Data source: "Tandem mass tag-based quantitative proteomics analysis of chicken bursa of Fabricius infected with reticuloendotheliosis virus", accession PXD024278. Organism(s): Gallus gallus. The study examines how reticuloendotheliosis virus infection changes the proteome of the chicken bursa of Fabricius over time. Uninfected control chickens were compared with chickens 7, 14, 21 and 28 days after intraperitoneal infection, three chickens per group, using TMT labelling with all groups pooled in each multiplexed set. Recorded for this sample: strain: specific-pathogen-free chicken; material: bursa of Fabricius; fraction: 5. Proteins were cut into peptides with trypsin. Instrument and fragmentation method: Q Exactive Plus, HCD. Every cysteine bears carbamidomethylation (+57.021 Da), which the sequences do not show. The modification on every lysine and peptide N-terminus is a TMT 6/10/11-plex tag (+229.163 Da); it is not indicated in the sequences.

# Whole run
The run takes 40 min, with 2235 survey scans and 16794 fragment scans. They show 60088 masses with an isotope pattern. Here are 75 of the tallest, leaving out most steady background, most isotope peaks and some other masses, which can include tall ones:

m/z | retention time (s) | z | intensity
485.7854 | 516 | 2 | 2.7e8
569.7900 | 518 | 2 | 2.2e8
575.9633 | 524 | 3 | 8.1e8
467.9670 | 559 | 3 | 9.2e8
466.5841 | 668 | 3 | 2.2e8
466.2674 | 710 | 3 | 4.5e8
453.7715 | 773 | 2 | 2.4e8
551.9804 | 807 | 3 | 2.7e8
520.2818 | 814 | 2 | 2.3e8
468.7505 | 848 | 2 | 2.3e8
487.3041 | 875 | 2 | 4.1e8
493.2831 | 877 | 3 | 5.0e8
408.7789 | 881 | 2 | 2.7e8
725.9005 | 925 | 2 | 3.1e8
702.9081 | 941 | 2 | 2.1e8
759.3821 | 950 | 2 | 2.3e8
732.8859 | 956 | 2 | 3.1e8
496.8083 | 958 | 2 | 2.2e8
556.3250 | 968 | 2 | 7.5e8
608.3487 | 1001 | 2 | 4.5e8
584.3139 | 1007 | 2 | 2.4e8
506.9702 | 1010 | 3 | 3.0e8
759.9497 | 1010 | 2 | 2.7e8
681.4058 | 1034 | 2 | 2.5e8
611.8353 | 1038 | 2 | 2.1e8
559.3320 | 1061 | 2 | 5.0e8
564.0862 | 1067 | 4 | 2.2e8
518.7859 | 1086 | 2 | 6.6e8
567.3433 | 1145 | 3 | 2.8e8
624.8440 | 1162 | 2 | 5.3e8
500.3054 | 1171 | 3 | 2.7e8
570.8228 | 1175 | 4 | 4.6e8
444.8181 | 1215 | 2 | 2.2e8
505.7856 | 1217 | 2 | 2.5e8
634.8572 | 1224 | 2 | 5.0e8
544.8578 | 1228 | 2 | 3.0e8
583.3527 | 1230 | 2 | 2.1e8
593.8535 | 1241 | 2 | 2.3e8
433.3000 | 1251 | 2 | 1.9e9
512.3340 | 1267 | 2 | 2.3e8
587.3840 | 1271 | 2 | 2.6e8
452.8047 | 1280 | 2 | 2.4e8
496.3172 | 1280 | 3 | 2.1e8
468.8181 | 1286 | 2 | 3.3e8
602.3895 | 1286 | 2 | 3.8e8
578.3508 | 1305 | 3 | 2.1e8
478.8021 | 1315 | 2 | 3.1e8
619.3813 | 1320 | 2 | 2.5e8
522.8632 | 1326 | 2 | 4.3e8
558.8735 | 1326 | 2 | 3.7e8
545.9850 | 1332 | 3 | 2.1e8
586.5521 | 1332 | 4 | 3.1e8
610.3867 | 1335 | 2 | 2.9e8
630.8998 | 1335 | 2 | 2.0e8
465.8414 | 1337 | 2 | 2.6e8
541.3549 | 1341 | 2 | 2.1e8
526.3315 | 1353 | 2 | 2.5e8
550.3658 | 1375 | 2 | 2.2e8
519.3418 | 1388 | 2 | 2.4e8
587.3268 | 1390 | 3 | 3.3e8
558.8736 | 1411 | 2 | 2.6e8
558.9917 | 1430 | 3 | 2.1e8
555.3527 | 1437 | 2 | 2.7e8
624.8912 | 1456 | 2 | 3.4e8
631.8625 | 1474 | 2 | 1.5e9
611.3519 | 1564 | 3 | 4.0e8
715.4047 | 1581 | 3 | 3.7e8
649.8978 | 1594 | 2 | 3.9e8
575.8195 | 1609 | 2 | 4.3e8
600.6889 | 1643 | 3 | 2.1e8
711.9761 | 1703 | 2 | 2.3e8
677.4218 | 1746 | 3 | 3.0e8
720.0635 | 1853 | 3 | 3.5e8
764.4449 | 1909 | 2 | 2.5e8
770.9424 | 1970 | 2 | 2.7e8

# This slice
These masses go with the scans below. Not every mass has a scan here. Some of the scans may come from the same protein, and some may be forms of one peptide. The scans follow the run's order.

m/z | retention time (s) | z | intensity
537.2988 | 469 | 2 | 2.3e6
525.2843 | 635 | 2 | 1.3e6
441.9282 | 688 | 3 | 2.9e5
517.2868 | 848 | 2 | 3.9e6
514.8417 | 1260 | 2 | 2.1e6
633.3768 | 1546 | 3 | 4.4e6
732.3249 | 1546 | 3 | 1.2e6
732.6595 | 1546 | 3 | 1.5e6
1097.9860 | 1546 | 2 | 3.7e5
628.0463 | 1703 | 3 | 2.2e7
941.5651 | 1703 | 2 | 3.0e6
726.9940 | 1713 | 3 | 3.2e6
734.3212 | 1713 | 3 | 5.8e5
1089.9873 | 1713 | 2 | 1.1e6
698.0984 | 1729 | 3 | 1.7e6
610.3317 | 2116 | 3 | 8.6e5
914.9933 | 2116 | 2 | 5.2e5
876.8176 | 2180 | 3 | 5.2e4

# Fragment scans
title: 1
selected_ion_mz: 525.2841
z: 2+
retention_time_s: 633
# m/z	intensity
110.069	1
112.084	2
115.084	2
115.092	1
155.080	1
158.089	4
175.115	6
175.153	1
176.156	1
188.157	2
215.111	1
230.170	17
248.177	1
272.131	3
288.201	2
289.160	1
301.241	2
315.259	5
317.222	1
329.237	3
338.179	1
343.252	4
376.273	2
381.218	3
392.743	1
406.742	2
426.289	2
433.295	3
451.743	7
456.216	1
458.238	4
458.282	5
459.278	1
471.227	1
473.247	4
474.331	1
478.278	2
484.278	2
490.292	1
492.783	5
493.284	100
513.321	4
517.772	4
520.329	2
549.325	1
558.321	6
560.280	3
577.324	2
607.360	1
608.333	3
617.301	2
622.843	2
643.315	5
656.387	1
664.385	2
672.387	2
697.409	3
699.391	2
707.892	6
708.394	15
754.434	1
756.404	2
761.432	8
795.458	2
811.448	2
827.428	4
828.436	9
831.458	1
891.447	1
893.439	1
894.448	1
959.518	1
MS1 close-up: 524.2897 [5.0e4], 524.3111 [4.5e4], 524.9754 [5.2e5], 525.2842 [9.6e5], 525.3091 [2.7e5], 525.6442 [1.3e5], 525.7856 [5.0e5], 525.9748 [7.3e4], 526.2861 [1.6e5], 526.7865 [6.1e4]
Fragment annotation:
289.160	y3 +GGR
473.247	y5 +PS
560.280	y6 +S
343.252	b1 +L
490.292	b2 +M[+15.9949]
577.324	b3 +S
215.111	y2-NH3
272.131	y3-NH3
456.216	y5-NH3
643.315	y7-CH4SO
426.289	b2-CH4SO
513.321	b3-CH4SO
697.409	b5-CH4SO
754.434	b6-CH4SO
811.448	b7-CH4SO
315.259	a1
549.325	a3
493.284	parent-CH4SO(2+)
230.170	intact tag
Candidate: LM[+15.9949]SPSGGR - strong, 90%
From: SEC24 homolog A, COPII coat complex component (SEC24A, E1BSA7)
Likely co-fragmented peptide: VEPTRPGSSGK, charge 3, m/z 524.98; its peaks: y1 376.273, y2 433.295, b2 458.282, y3 520.329, y4 607.360, b4 656.387, y5 664.385, y6 761.432

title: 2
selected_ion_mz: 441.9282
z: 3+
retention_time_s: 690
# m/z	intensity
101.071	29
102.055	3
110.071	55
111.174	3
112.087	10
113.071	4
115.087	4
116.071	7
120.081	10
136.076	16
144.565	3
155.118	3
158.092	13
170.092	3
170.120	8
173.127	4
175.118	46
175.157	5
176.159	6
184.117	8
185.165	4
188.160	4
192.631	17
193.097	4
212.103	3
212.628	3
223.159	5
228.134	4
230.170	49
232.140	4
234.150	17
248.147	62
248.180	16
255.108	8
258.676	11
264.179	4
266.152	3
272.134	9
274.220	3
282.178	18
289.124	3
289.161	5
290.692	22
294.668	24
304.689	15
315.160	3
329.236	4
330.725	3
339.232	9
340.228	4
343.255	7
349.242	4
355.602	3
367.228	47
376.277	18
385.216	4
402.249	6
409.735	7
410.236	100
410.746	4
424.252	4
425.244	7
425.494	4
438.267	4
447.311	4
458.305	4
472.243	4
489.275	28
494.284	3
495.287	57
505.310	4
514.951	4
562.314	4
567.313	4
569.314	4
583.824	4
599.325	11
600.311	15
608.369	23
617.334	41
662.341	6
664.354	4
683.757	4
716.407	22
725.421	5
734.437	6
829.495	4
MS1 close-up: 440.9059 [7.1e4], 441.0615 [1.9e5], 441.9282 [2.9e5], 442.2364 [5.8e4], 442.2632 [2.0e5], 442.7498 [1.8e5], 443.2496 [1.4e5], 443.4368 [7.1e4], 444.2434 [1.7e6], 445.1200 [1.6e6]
Fragment annotation:
175.118	y1 +R
289.161	y2 +N
402.249	y3 +I
489.275	y4 +S
617.334	y5 +Q
716.407	y6 +V
829.495	y7 +L
367.228	b1 +H
184.117	b1(2+)
495.287	b2 +Q
248.147	b2(2+)
608.369	b3 +L
304.689	b3(2+)
158.092	y1-NH3
272.134	y2-NH3
385.216	y3-NH3
599.325	y5-H2O
600.311	y5-NH3
409.735	b5-NH3(2+)
339.232	a1
228.134	int VQ
101.071	imm Q
110.071	imm H
112.087	imm R-NH3
230.170	intact tag
Candidate: HQLVQSINR - very strong, 99%
From: Ankyrin repeat domain 27 (ANKRD27, A0A8V1A4B7)

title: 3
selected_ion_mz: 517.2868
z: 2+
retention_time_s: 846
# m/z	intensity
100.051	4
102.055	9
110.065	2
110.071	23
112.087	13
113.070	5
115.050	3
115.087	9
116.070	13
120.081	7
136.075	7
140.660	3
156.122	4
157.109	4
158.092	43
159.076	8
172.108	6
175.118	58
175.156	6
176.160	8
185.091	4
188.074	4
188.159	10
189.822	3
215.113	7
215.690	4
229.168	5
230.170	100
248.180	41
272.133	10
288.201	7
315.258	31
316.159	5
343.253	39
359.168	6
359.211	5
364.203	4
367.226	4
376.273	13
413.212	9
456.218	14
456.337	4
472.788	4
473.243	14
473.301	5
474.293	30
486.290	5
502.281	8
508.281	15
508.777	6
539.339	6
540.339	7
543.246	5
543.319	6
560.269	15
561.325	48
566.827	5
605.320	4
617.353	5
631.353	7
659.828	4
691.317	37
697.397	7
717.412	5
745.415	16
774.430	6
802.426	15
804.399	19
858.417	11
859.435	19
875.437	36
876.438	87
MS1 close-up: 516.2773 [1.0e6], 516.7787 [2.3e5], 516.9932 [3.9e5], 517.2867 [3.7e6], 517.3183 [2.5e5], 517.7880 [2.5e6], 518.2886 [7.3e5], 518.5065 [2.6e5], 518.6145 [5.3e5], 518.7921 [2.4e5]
Against scan 1, the neutral mass is about 15.99 Da lighter. The peaks in common include scan 1's b1 and y5. Moved by the same mass: that scan's b2 to 474.293, b3 to 561.325.
Fragment annotation:
175.118	y1 +R
473.243	y5
691.317	y7 +MS
343.253	b1 +L
474.293	b2 +M
561.325	b3 +S
745.415	b5 +PS
802.426	b6 +G
157.109	y1-H2O
158.092	y1-NH3
215.113	y2-NH3
272.133	y3-NH3
359.168	y4-NH3
456.218	y5-NH3
543.246	y6-NH3
543.319	b3-H2O
315.258	a1
717.412	a5
774.430	a6
508.281	parent-H2O(2+)
508.777	parent-NH3(2+)
115.050	int GG
185.091	int SP
112.087	imm R-NH3
230.170	intact tag
Candidate: LMSPSGGR - very strong, 98%
From: SEC24 homolog A, COPII coat complex component (SEC24A, E1BSA7)

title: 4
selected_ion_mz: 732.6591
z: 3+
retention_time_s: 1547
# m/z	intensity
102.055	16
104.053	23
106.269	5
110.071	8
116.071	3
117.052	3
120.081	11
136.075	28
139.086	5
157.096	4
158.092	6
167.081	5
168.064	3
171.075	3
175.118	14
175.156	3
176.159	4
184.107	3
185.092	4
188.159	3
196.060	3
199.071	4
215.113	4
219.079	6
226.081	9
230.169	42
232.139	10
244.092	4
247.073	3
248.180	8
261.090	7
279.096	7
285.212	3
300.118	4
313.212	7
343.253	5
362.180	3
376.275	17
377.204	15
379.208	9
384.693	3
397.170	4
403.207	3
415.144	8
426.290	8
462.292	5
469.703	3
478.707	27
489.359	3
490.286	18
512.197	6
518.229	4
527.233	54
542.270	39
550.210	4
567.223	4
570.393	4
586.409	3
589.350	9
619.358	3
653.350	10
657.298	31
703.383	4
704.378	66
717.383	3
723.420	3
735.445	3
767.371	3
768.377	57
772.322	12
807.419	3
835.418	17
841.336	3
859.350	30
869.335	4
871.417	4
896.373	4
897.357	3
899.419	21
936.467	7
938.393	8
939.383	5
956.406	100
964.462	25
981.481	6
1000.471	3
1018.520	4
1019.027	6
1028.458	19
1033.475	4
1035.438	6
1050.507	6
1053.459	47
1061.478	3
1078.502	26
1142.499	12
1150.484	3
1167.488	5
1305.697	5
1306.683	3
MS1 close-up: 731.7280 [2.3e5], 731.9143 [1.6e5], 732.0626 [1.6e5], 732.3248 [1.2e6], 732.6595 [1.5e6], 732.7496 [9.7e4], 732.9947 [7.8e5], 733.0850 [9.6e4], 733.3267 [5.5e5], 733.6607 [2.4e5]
Fragment annotation:
175.118	y1 +R
232.139	y2 +G
379.208	y3 +F
542.270	y4 +Y
657.298	y5 +D
772.322	y6 +D
859.350	y7 +S
956.406	y8 +P
478.707	y8(2+)
1053.459	y9 +P
527.233	y9(2+)
377.204	b1 +M[+15.9949]
490.286	b2 +L
653.350	b3 +Y
768.377	b4 +D
899.419	b5 +M
1028.458	b6 +E
1142.499	b7 +N
158.092	y1-NH3
215.113	y2-NH3
362.180	y3-NH3
841.336	y7-H2O
938.393	y8-H2O
939.383	y8-NH3
469.703	y8-H2O(2+)
518.229	y9-H2O(2+)
1150.484	y10-NH3
426.290	b2-CH4SO
589.350	b3-CH4SO
704.378	b4-CH4SO
835.418	b5-CH4SO
964.462	b6-CH4SO
1078.502	b7-CH4SO
462.292	a2
871.417	a5
157.096	int PS-CO
167.081	int PS-H2O
185.092	int PS
219.079	int DM-CO
226.081	int EN-H2O
244.092	int EN
247.073	int DM
261.090	int ME
279.096	int YD
300.118	int PSD
397.170	int PPSD
415.144	int PSDD
512.197	int PPSDD
102.055	imm E
104.053	imm M
120.081	imm F
136.075	imm Y
230.169	intact tag
Candidate: M[+15.9949]LYDMENPPSDDYFGR selected as M+1 - very strong, 99%
From: Lipoma-preferred partner homolog (LPP, Q5F464)

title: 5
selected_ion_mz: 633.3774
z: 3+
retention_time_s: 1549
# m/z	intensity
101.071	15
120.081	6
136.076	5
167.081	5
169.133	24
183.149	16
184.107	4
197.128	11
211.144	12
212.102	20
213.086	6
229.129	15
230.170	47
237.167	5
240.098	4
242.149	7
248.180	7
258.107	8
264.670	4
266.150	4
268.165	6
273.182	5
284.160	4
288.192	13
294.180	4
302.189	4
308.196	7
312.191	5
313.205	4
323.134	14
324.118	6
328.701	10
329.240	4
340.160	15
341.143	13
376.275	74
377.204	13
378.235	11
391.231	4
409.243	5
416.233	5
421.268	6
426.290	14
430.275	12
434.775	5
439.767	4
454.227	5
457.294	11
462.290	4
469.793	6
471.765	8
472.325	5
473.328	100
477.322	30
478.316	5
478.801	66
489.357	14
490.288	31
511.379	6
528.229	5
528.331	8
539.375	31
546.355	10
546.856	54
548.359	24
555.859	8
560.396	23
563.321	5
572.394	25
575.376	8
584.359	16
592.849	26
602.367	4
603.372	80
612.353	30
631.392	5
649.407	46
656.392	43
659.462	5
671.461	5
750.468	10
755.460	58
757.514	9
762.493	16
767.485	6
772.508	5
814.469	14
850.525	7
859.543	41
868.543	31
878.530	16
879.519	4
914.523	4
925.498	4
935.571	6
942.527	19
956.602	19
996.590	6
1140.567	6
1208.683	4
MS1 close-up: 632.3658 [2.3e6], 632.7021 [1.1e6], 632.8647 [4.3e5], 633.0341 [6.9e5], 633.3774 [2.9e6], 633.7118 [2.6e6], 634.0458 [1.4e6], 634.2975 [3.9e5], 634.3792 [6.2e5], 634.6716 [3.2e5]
Fragment annotation:
376.275	y1 +K
477.322	y2 +T
548.359	y3 +A
649.407	y4 +T
762.493	y5 +L
859.543	y6 +P
430.275	y6(2+)
956.602	y7 +P
478.801	y7(2+)
377.204	b1 +M[+15.9949]
490.288	b2 +I
603.372	b3 +I
814.469	b5 +PN
942.527	b6 +Q
631.392	y4-H2O
421.268	y6-H2O(2+)
469.793	y7-H2O(2+)
426.290	b2-CH4SO
539.375	b3-CH4SO
750.468	b5-CH4SO
878.530	b6-CH4SO
925.498	b6-NH3
462.290	a2
575.376	a3
294.180	int PLT-H2O
308.196	int PPL
312.191	int PLT
340.160	int PNQ
409.243	int PPLT
101.071	imm Q
230.170	intact tag
Candidate: M[+15.9949]IIPNQPPLTATK - very strong, 99%
From: Lipoma-preferred partner homolog (LPP, Q5F464)
Likely co-fragmented peptide: VQAQVIQETVVPK, charge 3, m/z 633.06; its peaks: b2 457.294, y2 473.328, b3 528.331, y3 572.394, b4 656.392, y4 671.461, b5 755.460, y5 772.508, b6 868.543

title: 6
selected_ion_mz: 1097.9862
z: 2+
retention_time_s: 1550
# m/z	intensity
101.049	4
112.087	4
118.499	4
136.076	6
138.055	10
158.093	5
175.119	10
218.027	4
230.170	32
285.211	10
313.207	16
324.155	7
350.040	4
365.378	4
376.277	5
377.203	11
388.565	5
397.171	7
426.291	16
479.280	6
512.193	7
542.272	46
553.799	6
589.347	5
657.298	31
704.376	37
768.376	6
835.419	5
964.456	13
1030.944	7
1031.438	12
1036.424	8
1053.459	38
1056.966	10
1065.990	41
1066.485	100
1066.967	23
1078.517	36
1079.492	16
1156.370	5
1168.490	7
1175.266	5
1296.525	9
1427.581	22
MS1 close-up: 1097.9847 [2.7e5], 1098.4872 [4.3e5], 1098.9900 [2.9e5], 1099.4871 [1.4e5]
Fragment annotation:
175.119	y1 +R
542.272	y4 +YFG
657.298	y5 +D
1053.459	y9
1296.525	y11 +EN
1427.581	y12 +M
377.203	b1 +M[+15.9949]
768.376	b4 +LYD
158.093	y1-NH3
1036.424	y9-NH3
426.291	b2-CH4SO
704.376	b4-CH4SO
835.419	b5-CH4SO
964.456	b6-CH4SO
397.171	int PPSD
512.193	int PPSDD
112.087	imm R-NH3
136.076	imm Y
230.170	intact tag
Candidate: M[+15.9949]LYDMENPPSDDYFGR - strong, 90%
From: Lipoma-preferred partner homolog (LPP, Q5F464)

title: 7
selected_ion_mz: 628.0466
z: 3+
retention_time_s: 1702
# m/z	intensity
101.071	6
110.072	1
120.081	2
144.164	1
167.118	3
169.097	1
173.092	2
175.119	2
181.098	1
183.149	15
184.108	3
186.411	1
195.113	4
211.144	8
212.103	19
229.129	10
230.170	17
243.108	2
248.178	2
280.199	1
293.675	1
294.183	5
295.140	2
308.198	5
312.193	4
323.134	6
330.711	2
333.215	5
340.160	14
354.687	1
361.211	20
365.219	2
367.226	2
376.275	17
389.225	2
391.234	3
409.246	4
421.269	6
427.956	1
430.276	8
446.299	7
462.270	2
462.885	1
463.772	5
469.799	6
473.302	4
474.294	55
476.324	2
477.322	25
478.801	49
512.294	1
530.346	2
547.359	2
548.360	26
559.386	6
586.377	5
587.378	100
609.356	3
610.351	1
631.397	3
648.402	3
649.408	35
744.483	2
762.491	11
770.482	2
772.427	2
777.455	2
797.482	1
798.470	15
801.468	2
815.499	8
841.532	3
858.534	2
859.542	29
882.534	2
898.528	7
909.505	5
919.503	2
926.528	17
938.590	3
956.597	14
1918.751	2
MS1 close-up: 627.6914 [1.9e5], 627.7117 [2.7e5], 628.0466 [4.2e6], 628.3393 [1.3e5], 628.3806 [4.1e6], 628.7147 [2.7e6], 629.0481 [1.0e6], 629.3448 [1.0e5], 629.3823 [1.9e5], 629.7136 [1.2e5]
Relative to scan 5, the neutral mass is about 15.99 Da lighter. Recurring here: that scan's y2, y3, y4, y5, y6, y6(2+), y7 and y7(2+). Shifted by that mass: scan 5's b1 to 361.211, b2 to 474.294, b3 to 587.378, b5 to 798.470, b6 to 926.528.
Fragment annotation:
376.275	y1 +K
477.322	y2 +T
548.360	y3 +A
649.408	y4 +T
762.491	y5 +L
859.542	y6 +P
430.276	y6(2+)
956.597	y7 +P
478.801	y7(2+)
361.211	b1 +M
474.294	b2 +I
587.378	b3 +I
798.470	b5 +PN
926.528	b6 +Q
530.346	y3-H2O
631.397	y4-H2O
744.483	y5-H2O
841.532	y6-H2O
421.269	y6-H2O(2+)
938.590	y7-H2O
469.799	y7-H2O(2+)
909.505	b6-NH3
333.215	a1
446.299	a2
559.386	a3
770.482	a5
167.118	int PP-CO
173.092	int TA
183.149	int IP-CO
184.108	int PN-CO
195.113	int PP
211.144	int IP
212.103	int PN
243.108	int NQ
294.183	int PLT-H2O
308.198	int PPL
312.193	int PLT
340.160	int PNQ
409.246	int PPLT
101.071	imm Q
230.170	intact tag
Candidate: MIIPNQPPLTATK - very strong, 99%
From: Lipoma-preferred partner homolog (LPP, Q5F464)

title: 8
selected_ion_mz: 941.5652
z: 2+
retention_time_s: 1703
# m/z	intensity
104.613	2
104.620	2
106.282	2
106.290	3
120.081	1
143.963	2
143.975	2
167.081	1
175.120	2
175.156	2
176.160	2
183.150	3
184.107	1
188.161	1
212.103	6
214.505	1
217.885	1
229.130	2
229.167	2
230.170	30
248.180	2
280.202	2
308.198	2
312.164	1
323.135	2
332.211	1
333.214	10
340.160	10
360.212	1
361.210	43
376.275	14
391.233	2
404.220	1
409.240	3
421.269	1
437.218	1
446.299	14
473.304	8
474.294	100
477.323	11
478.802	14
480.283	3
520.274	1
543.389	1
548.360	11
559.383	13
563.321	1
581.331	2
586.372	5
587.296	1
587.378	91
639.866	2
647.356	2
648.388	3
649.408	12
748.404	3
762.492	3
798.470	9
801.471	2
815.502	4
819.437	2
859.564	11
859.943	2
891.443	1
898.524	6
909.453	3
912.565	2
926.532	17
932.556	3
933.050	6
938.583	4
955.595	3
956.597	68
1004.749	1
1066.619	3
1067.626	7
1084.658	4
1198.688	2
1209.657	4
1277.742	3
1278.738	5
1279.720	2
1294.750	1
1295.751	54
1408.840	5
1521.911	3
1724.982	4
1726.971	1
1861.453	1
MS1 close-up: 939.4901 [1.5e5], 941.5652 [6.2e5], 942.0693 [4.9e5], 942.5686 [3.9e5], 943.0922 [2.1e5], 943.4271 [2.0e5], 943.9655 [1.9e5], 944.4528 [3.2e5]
The same neutral mass as scan 7, in a different charge state and at about the same time. Recurring here: that scan's b6, y1, y2, y3, y4, y5, y7 and y7(2+).
Fragment annotation:
376.275	y1 +K
477.323	y2 +T
548.360	y3 +A
649.408	y4 +T
762.492	y5 +L
956.597	y7 +PP
478.802	y7(2+)
1084.658	y8 +Q
1198.688	y9 +N
1295.751	y10 +P
1408.840	y11 +I
1521.911	y12 +I
361.210	b1 +M
474.294	b2 +I
587.378	b3 +I
798.470	b5 +PN
926.532	b6 +Q
421.269	y6-H2O(2+)
938.583	y7-H2O
1067.626	y8-NH3
1277.742	y10-H2O
639.866	y10-NH3(2+)
333.214	a1
446.299	a2
559.383	a3
932.556	parent-H2O(2+)
933.050	parent-NH3(2+)
184.107	int PN-CO
212.103	int PN
308.198	int PPL
340.160	int PNQ
480.283	int PPLTA
581.331	int PPLTAT
230.170	intact tag
Candidate: MIIPNQPPLTATK - very strong, 99%
From: Lipoma-preferred partner homolog (LPP, Q5F464)

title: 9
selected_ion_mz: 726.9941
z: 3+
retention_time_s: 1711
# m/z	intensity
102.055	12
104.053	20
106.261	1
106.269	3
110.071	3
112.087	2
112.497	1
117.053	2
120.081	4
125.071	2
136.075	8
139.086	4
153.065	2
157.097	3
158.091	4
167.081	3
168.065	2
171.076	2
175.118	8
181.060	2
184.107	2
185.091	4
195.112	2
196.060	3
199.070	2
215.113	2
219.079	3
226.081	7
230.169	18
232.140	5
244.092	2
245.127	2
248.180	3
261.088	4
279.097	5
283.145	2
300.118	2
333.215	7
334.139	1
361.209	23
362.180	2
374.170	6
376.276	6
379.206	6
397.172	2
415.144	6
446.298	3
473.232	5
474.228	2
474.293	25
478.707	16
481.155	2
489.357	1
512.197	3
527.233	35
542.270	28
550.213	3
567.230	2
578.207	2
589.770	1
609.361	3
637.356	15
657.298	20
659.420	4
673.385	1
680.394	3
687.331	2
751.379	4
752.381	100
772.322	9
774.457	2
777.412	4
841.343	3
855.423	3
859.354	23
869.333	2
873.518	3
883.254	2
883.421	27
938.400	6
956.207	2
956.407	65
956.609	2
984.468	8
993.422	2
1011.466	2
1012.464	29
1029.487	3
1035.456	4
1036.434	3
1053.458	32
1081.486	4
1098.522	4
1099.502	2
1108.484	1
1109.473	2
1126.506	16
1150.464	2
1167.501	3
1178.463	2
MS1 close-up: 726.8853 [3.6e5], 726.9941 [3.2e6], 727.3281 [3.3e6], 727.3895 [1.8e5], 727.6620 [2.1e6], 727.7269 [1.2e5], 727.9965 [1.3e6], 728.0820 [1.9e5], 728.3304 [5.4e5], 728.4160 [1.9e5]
Against scan 6, the neutral mass is about 16.00 Da lighter. Shared peaks include that scan's y1, y4, y5 and y9. Shifted by that mass: that scan's b1 to 361.209, b4 to 752.381.
Fragment annotation:
175.118	y1 +R
232.140	y2 +G
379.206	y3 +F
542.270	y4 +Y
657.298	y5 +D
772.322	y6 +D
859.354	y7 +S
956.407	y8 +P
478.707	y8(2+)
1053.458	y9 +P
527.233	y9(2+)
1167.501	y10 +N
361.209	b1 +M
474.293	b2 +L
637.356	b3 +Y
752.381	b4 +D
883.421	b5 +M
1012.464	b6 +E
1126.506	b7 +N
158.091	y1-NH3
215.113	y2-NH3
362.180	y3-NH3
841.343	y7-H2O
938.400	y8-H2O
1035.456	y9-H2O
1036.434	y9-NH3
1109.473	b7-NH3
333.215	a1
446.298	a2
609.361	a3
855.423	a5
984.468	a6
157.097	int PS-CO
167.081	int PS-H2O
185.091	int PS
195.112	int PP
226.081	int EN-H2O
244.092	int EN
261.088	int ME
279.097	int YD
300.118	int PSD
397.172	int PPSD
415.144	int PSDD
481.155	int SDDY
512.197	int PPSDD
578.207	int PSDDY
102.055	imm E
104.053	imm M
112.087	imm R-NH3
120.081	imm F
136.075	imm Y
230.169	intact tag
Candidate: MLYDMENPPSDDYFGR - very strong, 99%
From: Lipoma-preferred partner homolog (LPP, Q5F464)

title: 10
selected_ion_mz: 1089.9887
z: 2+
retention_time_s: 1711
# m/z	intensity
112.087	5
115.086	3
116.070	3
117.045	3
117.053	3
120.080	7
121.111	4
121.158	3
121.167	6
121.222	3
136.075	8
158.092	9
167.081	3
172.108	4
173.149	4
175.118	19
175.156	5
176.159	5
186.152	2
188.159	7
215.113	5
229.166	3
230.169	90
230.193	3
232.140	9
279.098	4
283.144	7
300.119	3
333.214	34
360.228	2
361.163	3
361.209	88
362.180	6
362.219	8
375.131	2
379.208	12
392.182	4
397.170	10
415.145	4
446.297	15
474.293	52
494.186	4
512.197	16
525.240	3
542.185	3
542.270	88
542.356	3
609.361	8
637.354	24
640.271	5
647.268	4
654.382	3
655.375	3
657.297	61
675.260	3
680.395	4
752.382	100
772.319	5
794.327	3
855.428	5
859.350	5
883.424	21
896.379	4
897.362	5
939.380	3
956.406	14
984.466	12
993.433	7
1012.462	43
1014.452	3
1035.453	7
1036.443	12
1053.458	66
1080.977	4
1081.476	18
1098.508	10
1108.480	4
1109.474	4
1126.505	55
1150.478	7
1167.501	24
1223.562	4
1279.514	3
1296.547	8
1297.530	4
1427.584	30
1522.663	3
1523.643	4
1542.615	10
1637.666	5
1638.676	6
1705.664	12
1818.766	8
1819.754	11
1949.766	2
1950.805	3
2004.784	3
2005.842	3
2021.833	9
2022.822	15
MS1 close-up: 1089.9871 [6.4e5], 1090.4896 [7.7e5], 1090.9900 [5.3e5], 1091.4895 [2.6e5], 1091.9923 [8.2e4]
Same neutral mass as scan 9, in a different charge state and at about the same time. The peaks in common include scan 9's y3, y4, y5, y6, y7, y8, y9 and y10.
Fragment annotation:
175.118	y1 +R
232.140	y2 +G
379.208	y3 +F
542.270	y4 +Y
657.297	y5 +D
772.319	y6 +D
859.350	y7 +S
956.406	y8 +P
1053.458	y9 +P
1167.501	y10 +N
1296.547	y11 +E
1427.584	y12 +M
1542.615	y13 +D
1705.664	y14 +Y
1818.766	y15 +L
361.209	b1 +M
474.293	b2 +L
637.354	b3 +Y
752.382	b4 +D
883.424	b5 +M
1012.462	b6 +E
1126.505	b7 +N
1223.562	b8 +P
1522.663	b11 +PSD
158.092	y1-NH3
215.113	y2-NH3
362.180	y3-NH3
525.240	y4-NH3
640.271	y5-NH3
939.380	y8-NH3
1035.453	y9-H2O
1150.478	y10-NH3
1279.514	y11-NH3
1109.474	b7-NH3
333.214	a1
446.297	a2
609.361	a3
855.428	a5
984.466	a6
1098.508	a7
1080.977	parent-H2O(2+)
1081.476	parent-NH3(2+)
279.098	int YD
300.119	int PSD
375.131	int MEN
392.182	int LYD
397.170	int PPSD
415.145	int PSDD
512.197	int PPSDD
675.260	int PPSDDY
112.087	imm R-NH3
120.080	imm F
136.075	imm Y
230.169	intact tag
1819.754	y15+i
Candidate: MLYDMENPPSDDYFGR - very strong, 99%
From: Lipoma-preferred partner homolog (LPP, Q5F464)

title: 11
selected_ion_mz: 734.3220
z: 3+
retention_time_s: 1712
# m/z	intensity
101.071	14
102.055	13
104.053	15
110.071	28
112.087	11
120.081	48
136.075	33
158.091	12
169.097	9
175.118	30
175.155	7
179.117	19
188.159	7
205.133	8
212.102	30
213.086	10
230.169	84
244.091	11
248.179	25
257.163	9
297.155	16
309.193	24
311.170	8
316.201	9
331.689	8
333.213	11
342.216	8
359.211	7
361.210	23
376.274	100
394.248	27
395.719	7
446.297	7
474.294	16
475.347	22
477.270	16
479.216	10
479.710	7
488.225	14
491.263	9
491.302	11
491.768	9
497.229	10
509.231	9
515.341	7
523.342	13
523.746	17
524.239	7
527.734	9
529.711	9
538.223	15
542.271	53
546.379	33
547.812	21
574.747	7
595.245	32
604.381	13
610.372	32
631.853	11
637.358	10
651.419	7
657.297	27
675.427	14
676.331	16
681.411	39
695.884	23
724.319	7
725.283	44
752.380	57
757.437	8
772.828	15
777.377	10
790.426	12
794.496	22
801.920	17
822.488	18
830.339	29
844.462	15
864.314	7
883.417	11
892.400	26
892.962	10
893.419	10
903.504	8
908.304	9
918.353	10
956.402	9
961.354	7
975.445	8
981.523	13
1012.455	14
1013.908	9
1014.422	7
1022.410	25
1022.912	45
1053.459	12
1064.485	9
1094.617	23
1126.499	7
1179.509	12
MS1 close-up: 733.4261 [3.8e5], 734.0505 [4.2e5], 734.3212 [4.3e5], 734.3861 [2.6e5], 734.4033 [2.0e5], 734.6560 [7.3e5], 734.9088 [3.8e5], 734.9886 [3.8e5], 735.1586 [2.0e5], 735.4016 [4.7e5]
Compared with scan 10, the neutral mass is about 21.98 Da heavier. The peaks in common include scan 10's b3, b4, b5, b6, b7, y1, y4 and y5.
Fragment annotation:
175.118	y1 +R
542.271	y4 +YFG
657.297	y5 +D
538.223	y9(2+)
595.245	y10(2+) +N
725.283	y12(2+) +ME
361.210	b1 +M
474.294	b2 +L
637.358	b3 +Y
752.380	b4 +D
883.417	b5 +M
1012.455	b6 +E
1126.499	b7 +N
158.091	y1-NH3
864.314	y7-NH3
961.354	y8-NH3
529.711	y9-NH3(2+)
333.213	a1
446.297	a2
102.055	imm E
104.053	imm M
112.087	imm R-NH3
120.081	imm F
136.075	imm Y
230.169	intact tag
Candidate: MLYDMENPPSDDYFGR with a sodium ion in place of a proton (+21.982 Da) (unlocalised) - strong, 90%
From: Lipoma-preferred partner homolog (LPP, Q5F464)

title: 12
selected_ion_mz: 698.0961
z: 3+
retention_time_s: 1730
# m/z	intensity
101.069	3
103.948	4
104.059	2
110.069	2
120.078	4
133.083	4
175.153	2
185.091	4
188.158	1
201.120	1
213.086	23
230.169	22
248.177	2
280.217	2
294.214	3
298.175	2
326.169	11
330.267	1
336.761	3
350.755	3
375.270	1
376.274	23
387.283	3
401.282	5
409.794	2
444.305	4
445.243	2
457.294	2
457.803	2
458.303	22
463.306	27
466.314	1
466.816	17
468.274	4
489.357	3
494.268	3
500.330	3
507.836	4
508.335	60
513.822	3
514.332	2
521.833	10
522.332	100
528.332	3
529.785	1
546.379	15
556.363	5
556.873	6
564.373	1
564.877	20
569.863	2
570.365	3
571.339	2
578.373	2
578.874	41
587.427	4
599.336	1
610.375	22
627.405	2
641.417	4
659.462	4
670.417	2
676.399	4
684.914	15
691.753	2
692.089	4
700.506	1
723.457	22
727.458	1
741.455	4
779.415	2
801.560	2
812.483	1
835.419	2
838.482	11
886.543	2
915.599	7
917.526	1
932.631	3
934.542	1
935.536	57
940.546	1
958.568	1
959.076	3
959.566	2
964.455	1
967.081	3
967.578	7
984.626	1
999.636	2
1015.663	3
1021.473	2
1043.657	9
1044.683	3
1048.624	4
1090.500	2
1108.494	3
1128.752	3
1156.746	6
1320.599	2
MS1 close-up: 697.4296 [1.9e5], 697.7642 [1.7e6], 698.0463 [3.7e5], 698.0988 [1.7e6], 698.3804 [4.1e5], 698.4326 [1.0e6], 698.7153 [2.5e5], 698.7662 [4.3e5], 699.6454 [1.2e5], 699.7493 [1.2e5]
Fragment annotation:
376.274	y1 +K
463.306	y2 +S
610.375	y3 +F
723.457	y4 +L
838.482	y5 +D
935.536	y6 +P
468.274	y6(2+)
1048.624	y7 +L
587.427	b1 +K
294.214	b1(2+)
700.506	b2 +L
350.755	b2(2+)
801.560	b3 +T
401.282	b3(2+)
915.599	b4 +N
458.303	b4(2+)
1043.657	b5 +Q
522.332	b5(2+)
1156.746	b6 +L
578.874	b6(2+)
627.405	b7(2+) +P
684.914	b8(2+) +D
741.455	b9(2+) +L
917.526	y6-H2O
513.822	b5-NH3(2+)
569.863	b6-H2O(2+)
570.365	b6-NH3(2+)
676.399	b8-NH3(2+)
1015.663	a5
1128.752	a6
691.753	parent-H2O(3+)
692.089	parent-NH3(3+)
185.091	int PD-CO
213.086	int PD
326.169	int LPD
101.069	imm Q
120.078	imm F
230.169	intact tag
Candidate: KLTNQLPDLFSK selected as M+1 - very strong, 99%
From: Laminin subunit alpha 3 (LAMA3, A0A8V0XIV7)

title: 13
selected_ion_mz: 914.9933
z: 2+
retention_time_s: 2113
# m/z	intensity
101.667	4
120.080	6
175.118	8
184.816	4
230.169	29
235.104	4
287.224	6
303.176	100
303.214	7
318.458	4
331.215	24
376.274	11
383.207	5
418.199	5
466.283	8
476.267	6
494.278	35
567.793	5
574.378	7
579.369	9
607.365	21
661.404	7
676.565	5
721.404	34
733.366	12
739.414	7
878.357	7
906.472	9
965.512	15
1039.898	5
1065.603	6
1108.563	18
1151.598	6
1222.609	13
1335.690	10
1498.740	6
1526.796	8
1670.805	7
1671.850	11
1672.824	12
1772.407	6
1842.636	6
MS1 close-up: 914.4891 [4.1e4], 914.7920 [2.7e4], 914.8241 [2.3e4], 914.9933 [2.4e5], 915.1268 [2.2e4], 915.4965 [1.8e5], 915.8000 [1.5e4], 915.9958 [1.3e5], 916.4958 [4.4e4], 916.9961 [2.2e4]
Fragment annotation:
175.118	y1 +R
303.176	y2 +Q
418.199	y3 +D
1108.563	y9
1222.609	y10 +N
1335.690	y11 +I
1498.740	y12 +Y
331.215	b1 +T
494.278	b2 +Y
607.365	b3 +I
721.404	b4 +N
965.512	b6 +PF
1151.598	b8 +VS
1526.796	b11 +FLD
476.267	b2-H2O
303.214	a1
466.283	a2
579.369	a3
906.472	parent-NH3(2+)
235.104	int SF
120.080	imm F
230.169	intact tag
Candidate: TYINPFVSFLDQR - weak, 60% or TYINPFVSFIDQR - weak, 40%
From: SEC24 homolog A, COPII coat complex component (SEC24A, E1BSA7)

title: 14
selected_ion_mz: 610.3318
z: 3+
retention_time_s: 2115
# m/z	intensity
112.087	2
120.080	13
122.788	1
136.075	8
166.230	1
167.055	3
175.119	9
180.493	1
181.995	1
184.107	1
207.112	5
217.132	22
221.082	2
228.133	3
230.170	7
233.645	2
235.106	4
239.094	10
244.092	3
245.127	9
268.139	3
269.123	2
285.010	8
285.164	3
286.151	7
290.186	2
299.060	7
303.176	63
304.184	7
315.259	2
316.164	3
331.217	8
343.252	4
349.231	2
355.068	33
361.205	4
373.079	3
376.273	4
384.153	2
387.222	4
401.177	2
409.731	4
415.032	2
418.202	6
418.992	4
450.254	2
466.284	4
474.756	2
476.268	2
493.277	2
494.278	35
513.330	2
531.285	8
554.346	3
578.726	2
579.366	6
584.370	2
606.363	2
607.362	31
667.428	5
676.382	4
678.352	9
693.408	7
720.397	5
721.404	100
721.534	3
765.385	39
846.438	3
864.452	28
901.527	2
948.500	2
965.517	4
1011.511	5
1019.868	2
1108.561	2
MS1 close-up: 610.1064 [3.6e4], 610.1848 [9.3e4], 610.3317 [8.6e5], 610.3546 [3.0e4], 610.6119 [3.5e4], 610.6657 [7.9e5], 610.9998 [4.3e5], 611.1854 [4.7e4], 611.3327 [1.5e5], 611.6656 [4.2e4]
Fragment annotation:
175.119	y1 +R
303.176	y2 +Q
418.202	y3 +D
531.285	y4 +L
678.352	y5 +F
765.385	y6 +S
864.452	y7 +V
1011.511	y8 +F
331.217	b1 +T
494.278	b2 +Y
607.362	b3 +I
721.404	b4 +N
965.517	b6 +PF
285.164	y2-H2O
286.151	y2-NH3
401.177	y3-NH3
846.438	y7-H2O
476.268	b2-H2O
948.500	b6-NH3
466.284	a2
579.366	a3
693.408	a4
207.112	int SF-CO
217.132	int PF-CO
228.133	int IN
235.106	int SF
244.092	int DQ
245.127	int PF
112.087	imm R-NH3
120.080	imm F
136.075	imm Y
230.170	intact tag
Candidate: TYINPFVSFLDQR - weak, 60% or TYINPFVSFIDQR - weak, 40%
From: SEC24 homolog A, COPII coat complex component (SEC24A, E1BSA7)
Likely co-fragmented peptide: IPNIYAIGDVVAGPMLAHK, charge 4, m/z 610.11; its peaks: y1 376.273, y2 513.330, b3 554.346, y3 584.370, b4 667.428, b6 901.527

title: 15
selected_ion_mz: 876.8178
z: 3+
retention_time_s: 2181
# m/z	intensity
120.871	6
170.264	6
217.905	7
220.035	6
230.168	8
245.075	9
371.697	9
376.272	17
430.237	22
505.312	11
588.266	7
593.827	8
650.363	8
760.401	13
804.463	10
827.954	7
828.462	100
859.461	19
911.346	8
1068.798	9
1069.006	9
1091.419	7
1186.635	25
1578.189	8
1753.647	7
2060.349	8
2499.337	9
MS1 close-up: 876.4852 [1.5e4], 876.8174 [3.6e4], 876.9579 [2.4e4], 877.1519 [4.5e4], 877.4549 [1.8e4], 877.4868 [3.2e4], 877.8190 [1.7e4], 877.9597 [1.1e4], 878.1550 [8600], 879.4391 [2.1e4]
Fragment annotation:
376.272	y1 +K
505.312	y2 +E
1186.635	y8
593.827	y8(2+)
650.363	y9(2+) +L
760.401	b5
859.461	b6 +V
230.168	intact tag
Candidate: DVTTNVLDELLPIQEDVEK - strong, 90%
From: Laminin subunit alpha 3 (LAMA3, A0A8V0XIV7)

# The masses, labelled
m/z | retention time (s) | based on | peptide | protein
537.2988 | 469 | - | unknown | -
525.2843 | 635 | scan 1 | LM[+15.9949]SPSGGR | SEC24A
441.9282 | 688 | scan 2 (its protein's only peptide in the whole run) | HQLVQSINR | ANKRD27 (rests on one peptide)
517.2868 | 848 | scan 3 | LMSPSGGR | SEC24A
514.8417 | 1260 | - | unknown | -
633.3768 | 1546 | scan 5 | M[+15.9949]IIPNQPPLTATK | LPP
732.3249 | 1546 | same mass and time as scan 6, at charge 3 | M[+15.9949]LYDMENPPSDDYFGR | LPP
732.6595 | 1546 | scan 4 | M[+15.9949]LYDMENPPSDDYFGR selected as M+1 | LPP
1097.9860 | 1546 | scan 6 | M[+15.9949]LYDMENPPSDDYFGR | LPP
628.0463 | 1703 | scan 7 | MIIPNQPPLTATK | LPP
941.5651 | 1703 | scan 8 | MIIPNQPPLTATK | LPP
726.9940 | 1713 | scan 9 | MLYDMENPPSDDYFGR | LPP
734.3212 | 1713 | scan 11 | MLYDMENPPSDDYFGR and a sodium ion in place of a proton (+21.982 Da), position not fixed by the fragments | LPP
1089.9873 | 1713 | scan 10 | MLYDMENPPSDDYFGR | LPP
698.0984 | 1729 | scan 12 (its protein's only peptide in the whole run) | KLTNQLPDLFSK selected as M+1 | LAMA3 (rests on one peptide)
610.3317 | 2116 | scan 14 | TYINPFVSFLDQR (I or L uncertain) | SEC24A
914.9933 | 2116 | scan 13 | TYINPFVSFLDQR (I or L uncertain) | SEC24A
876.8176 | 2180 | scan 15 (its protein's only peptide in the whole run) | DVTTNVLDELLPIQEDVEK | LAMA3 (rests on one peptide)

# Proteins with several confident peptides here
- Scans 1, 3, 13 and 14: 2 peptides of SEC24 homolog A, COPII coat complex component (SEC24A, E1BSA7). These scans cover residues 443-455 and 633-640 of its 1100 residues.
- Scans 4, 5, 6, 7, 8, 9, 10 and 11: 2 peptides of Lipoma-preferred partner homolog (LPP, Q5F464). These scans cover residues 166-178 and 392-407 of its 604 residues.
- Scans 12 and 15: 2 peptides of Laminin subunit alpha 3 (LAMA3, A0A8V0XIV7). These scans cover residues 2203-2221 and 2247-2258 of its 3155 residues.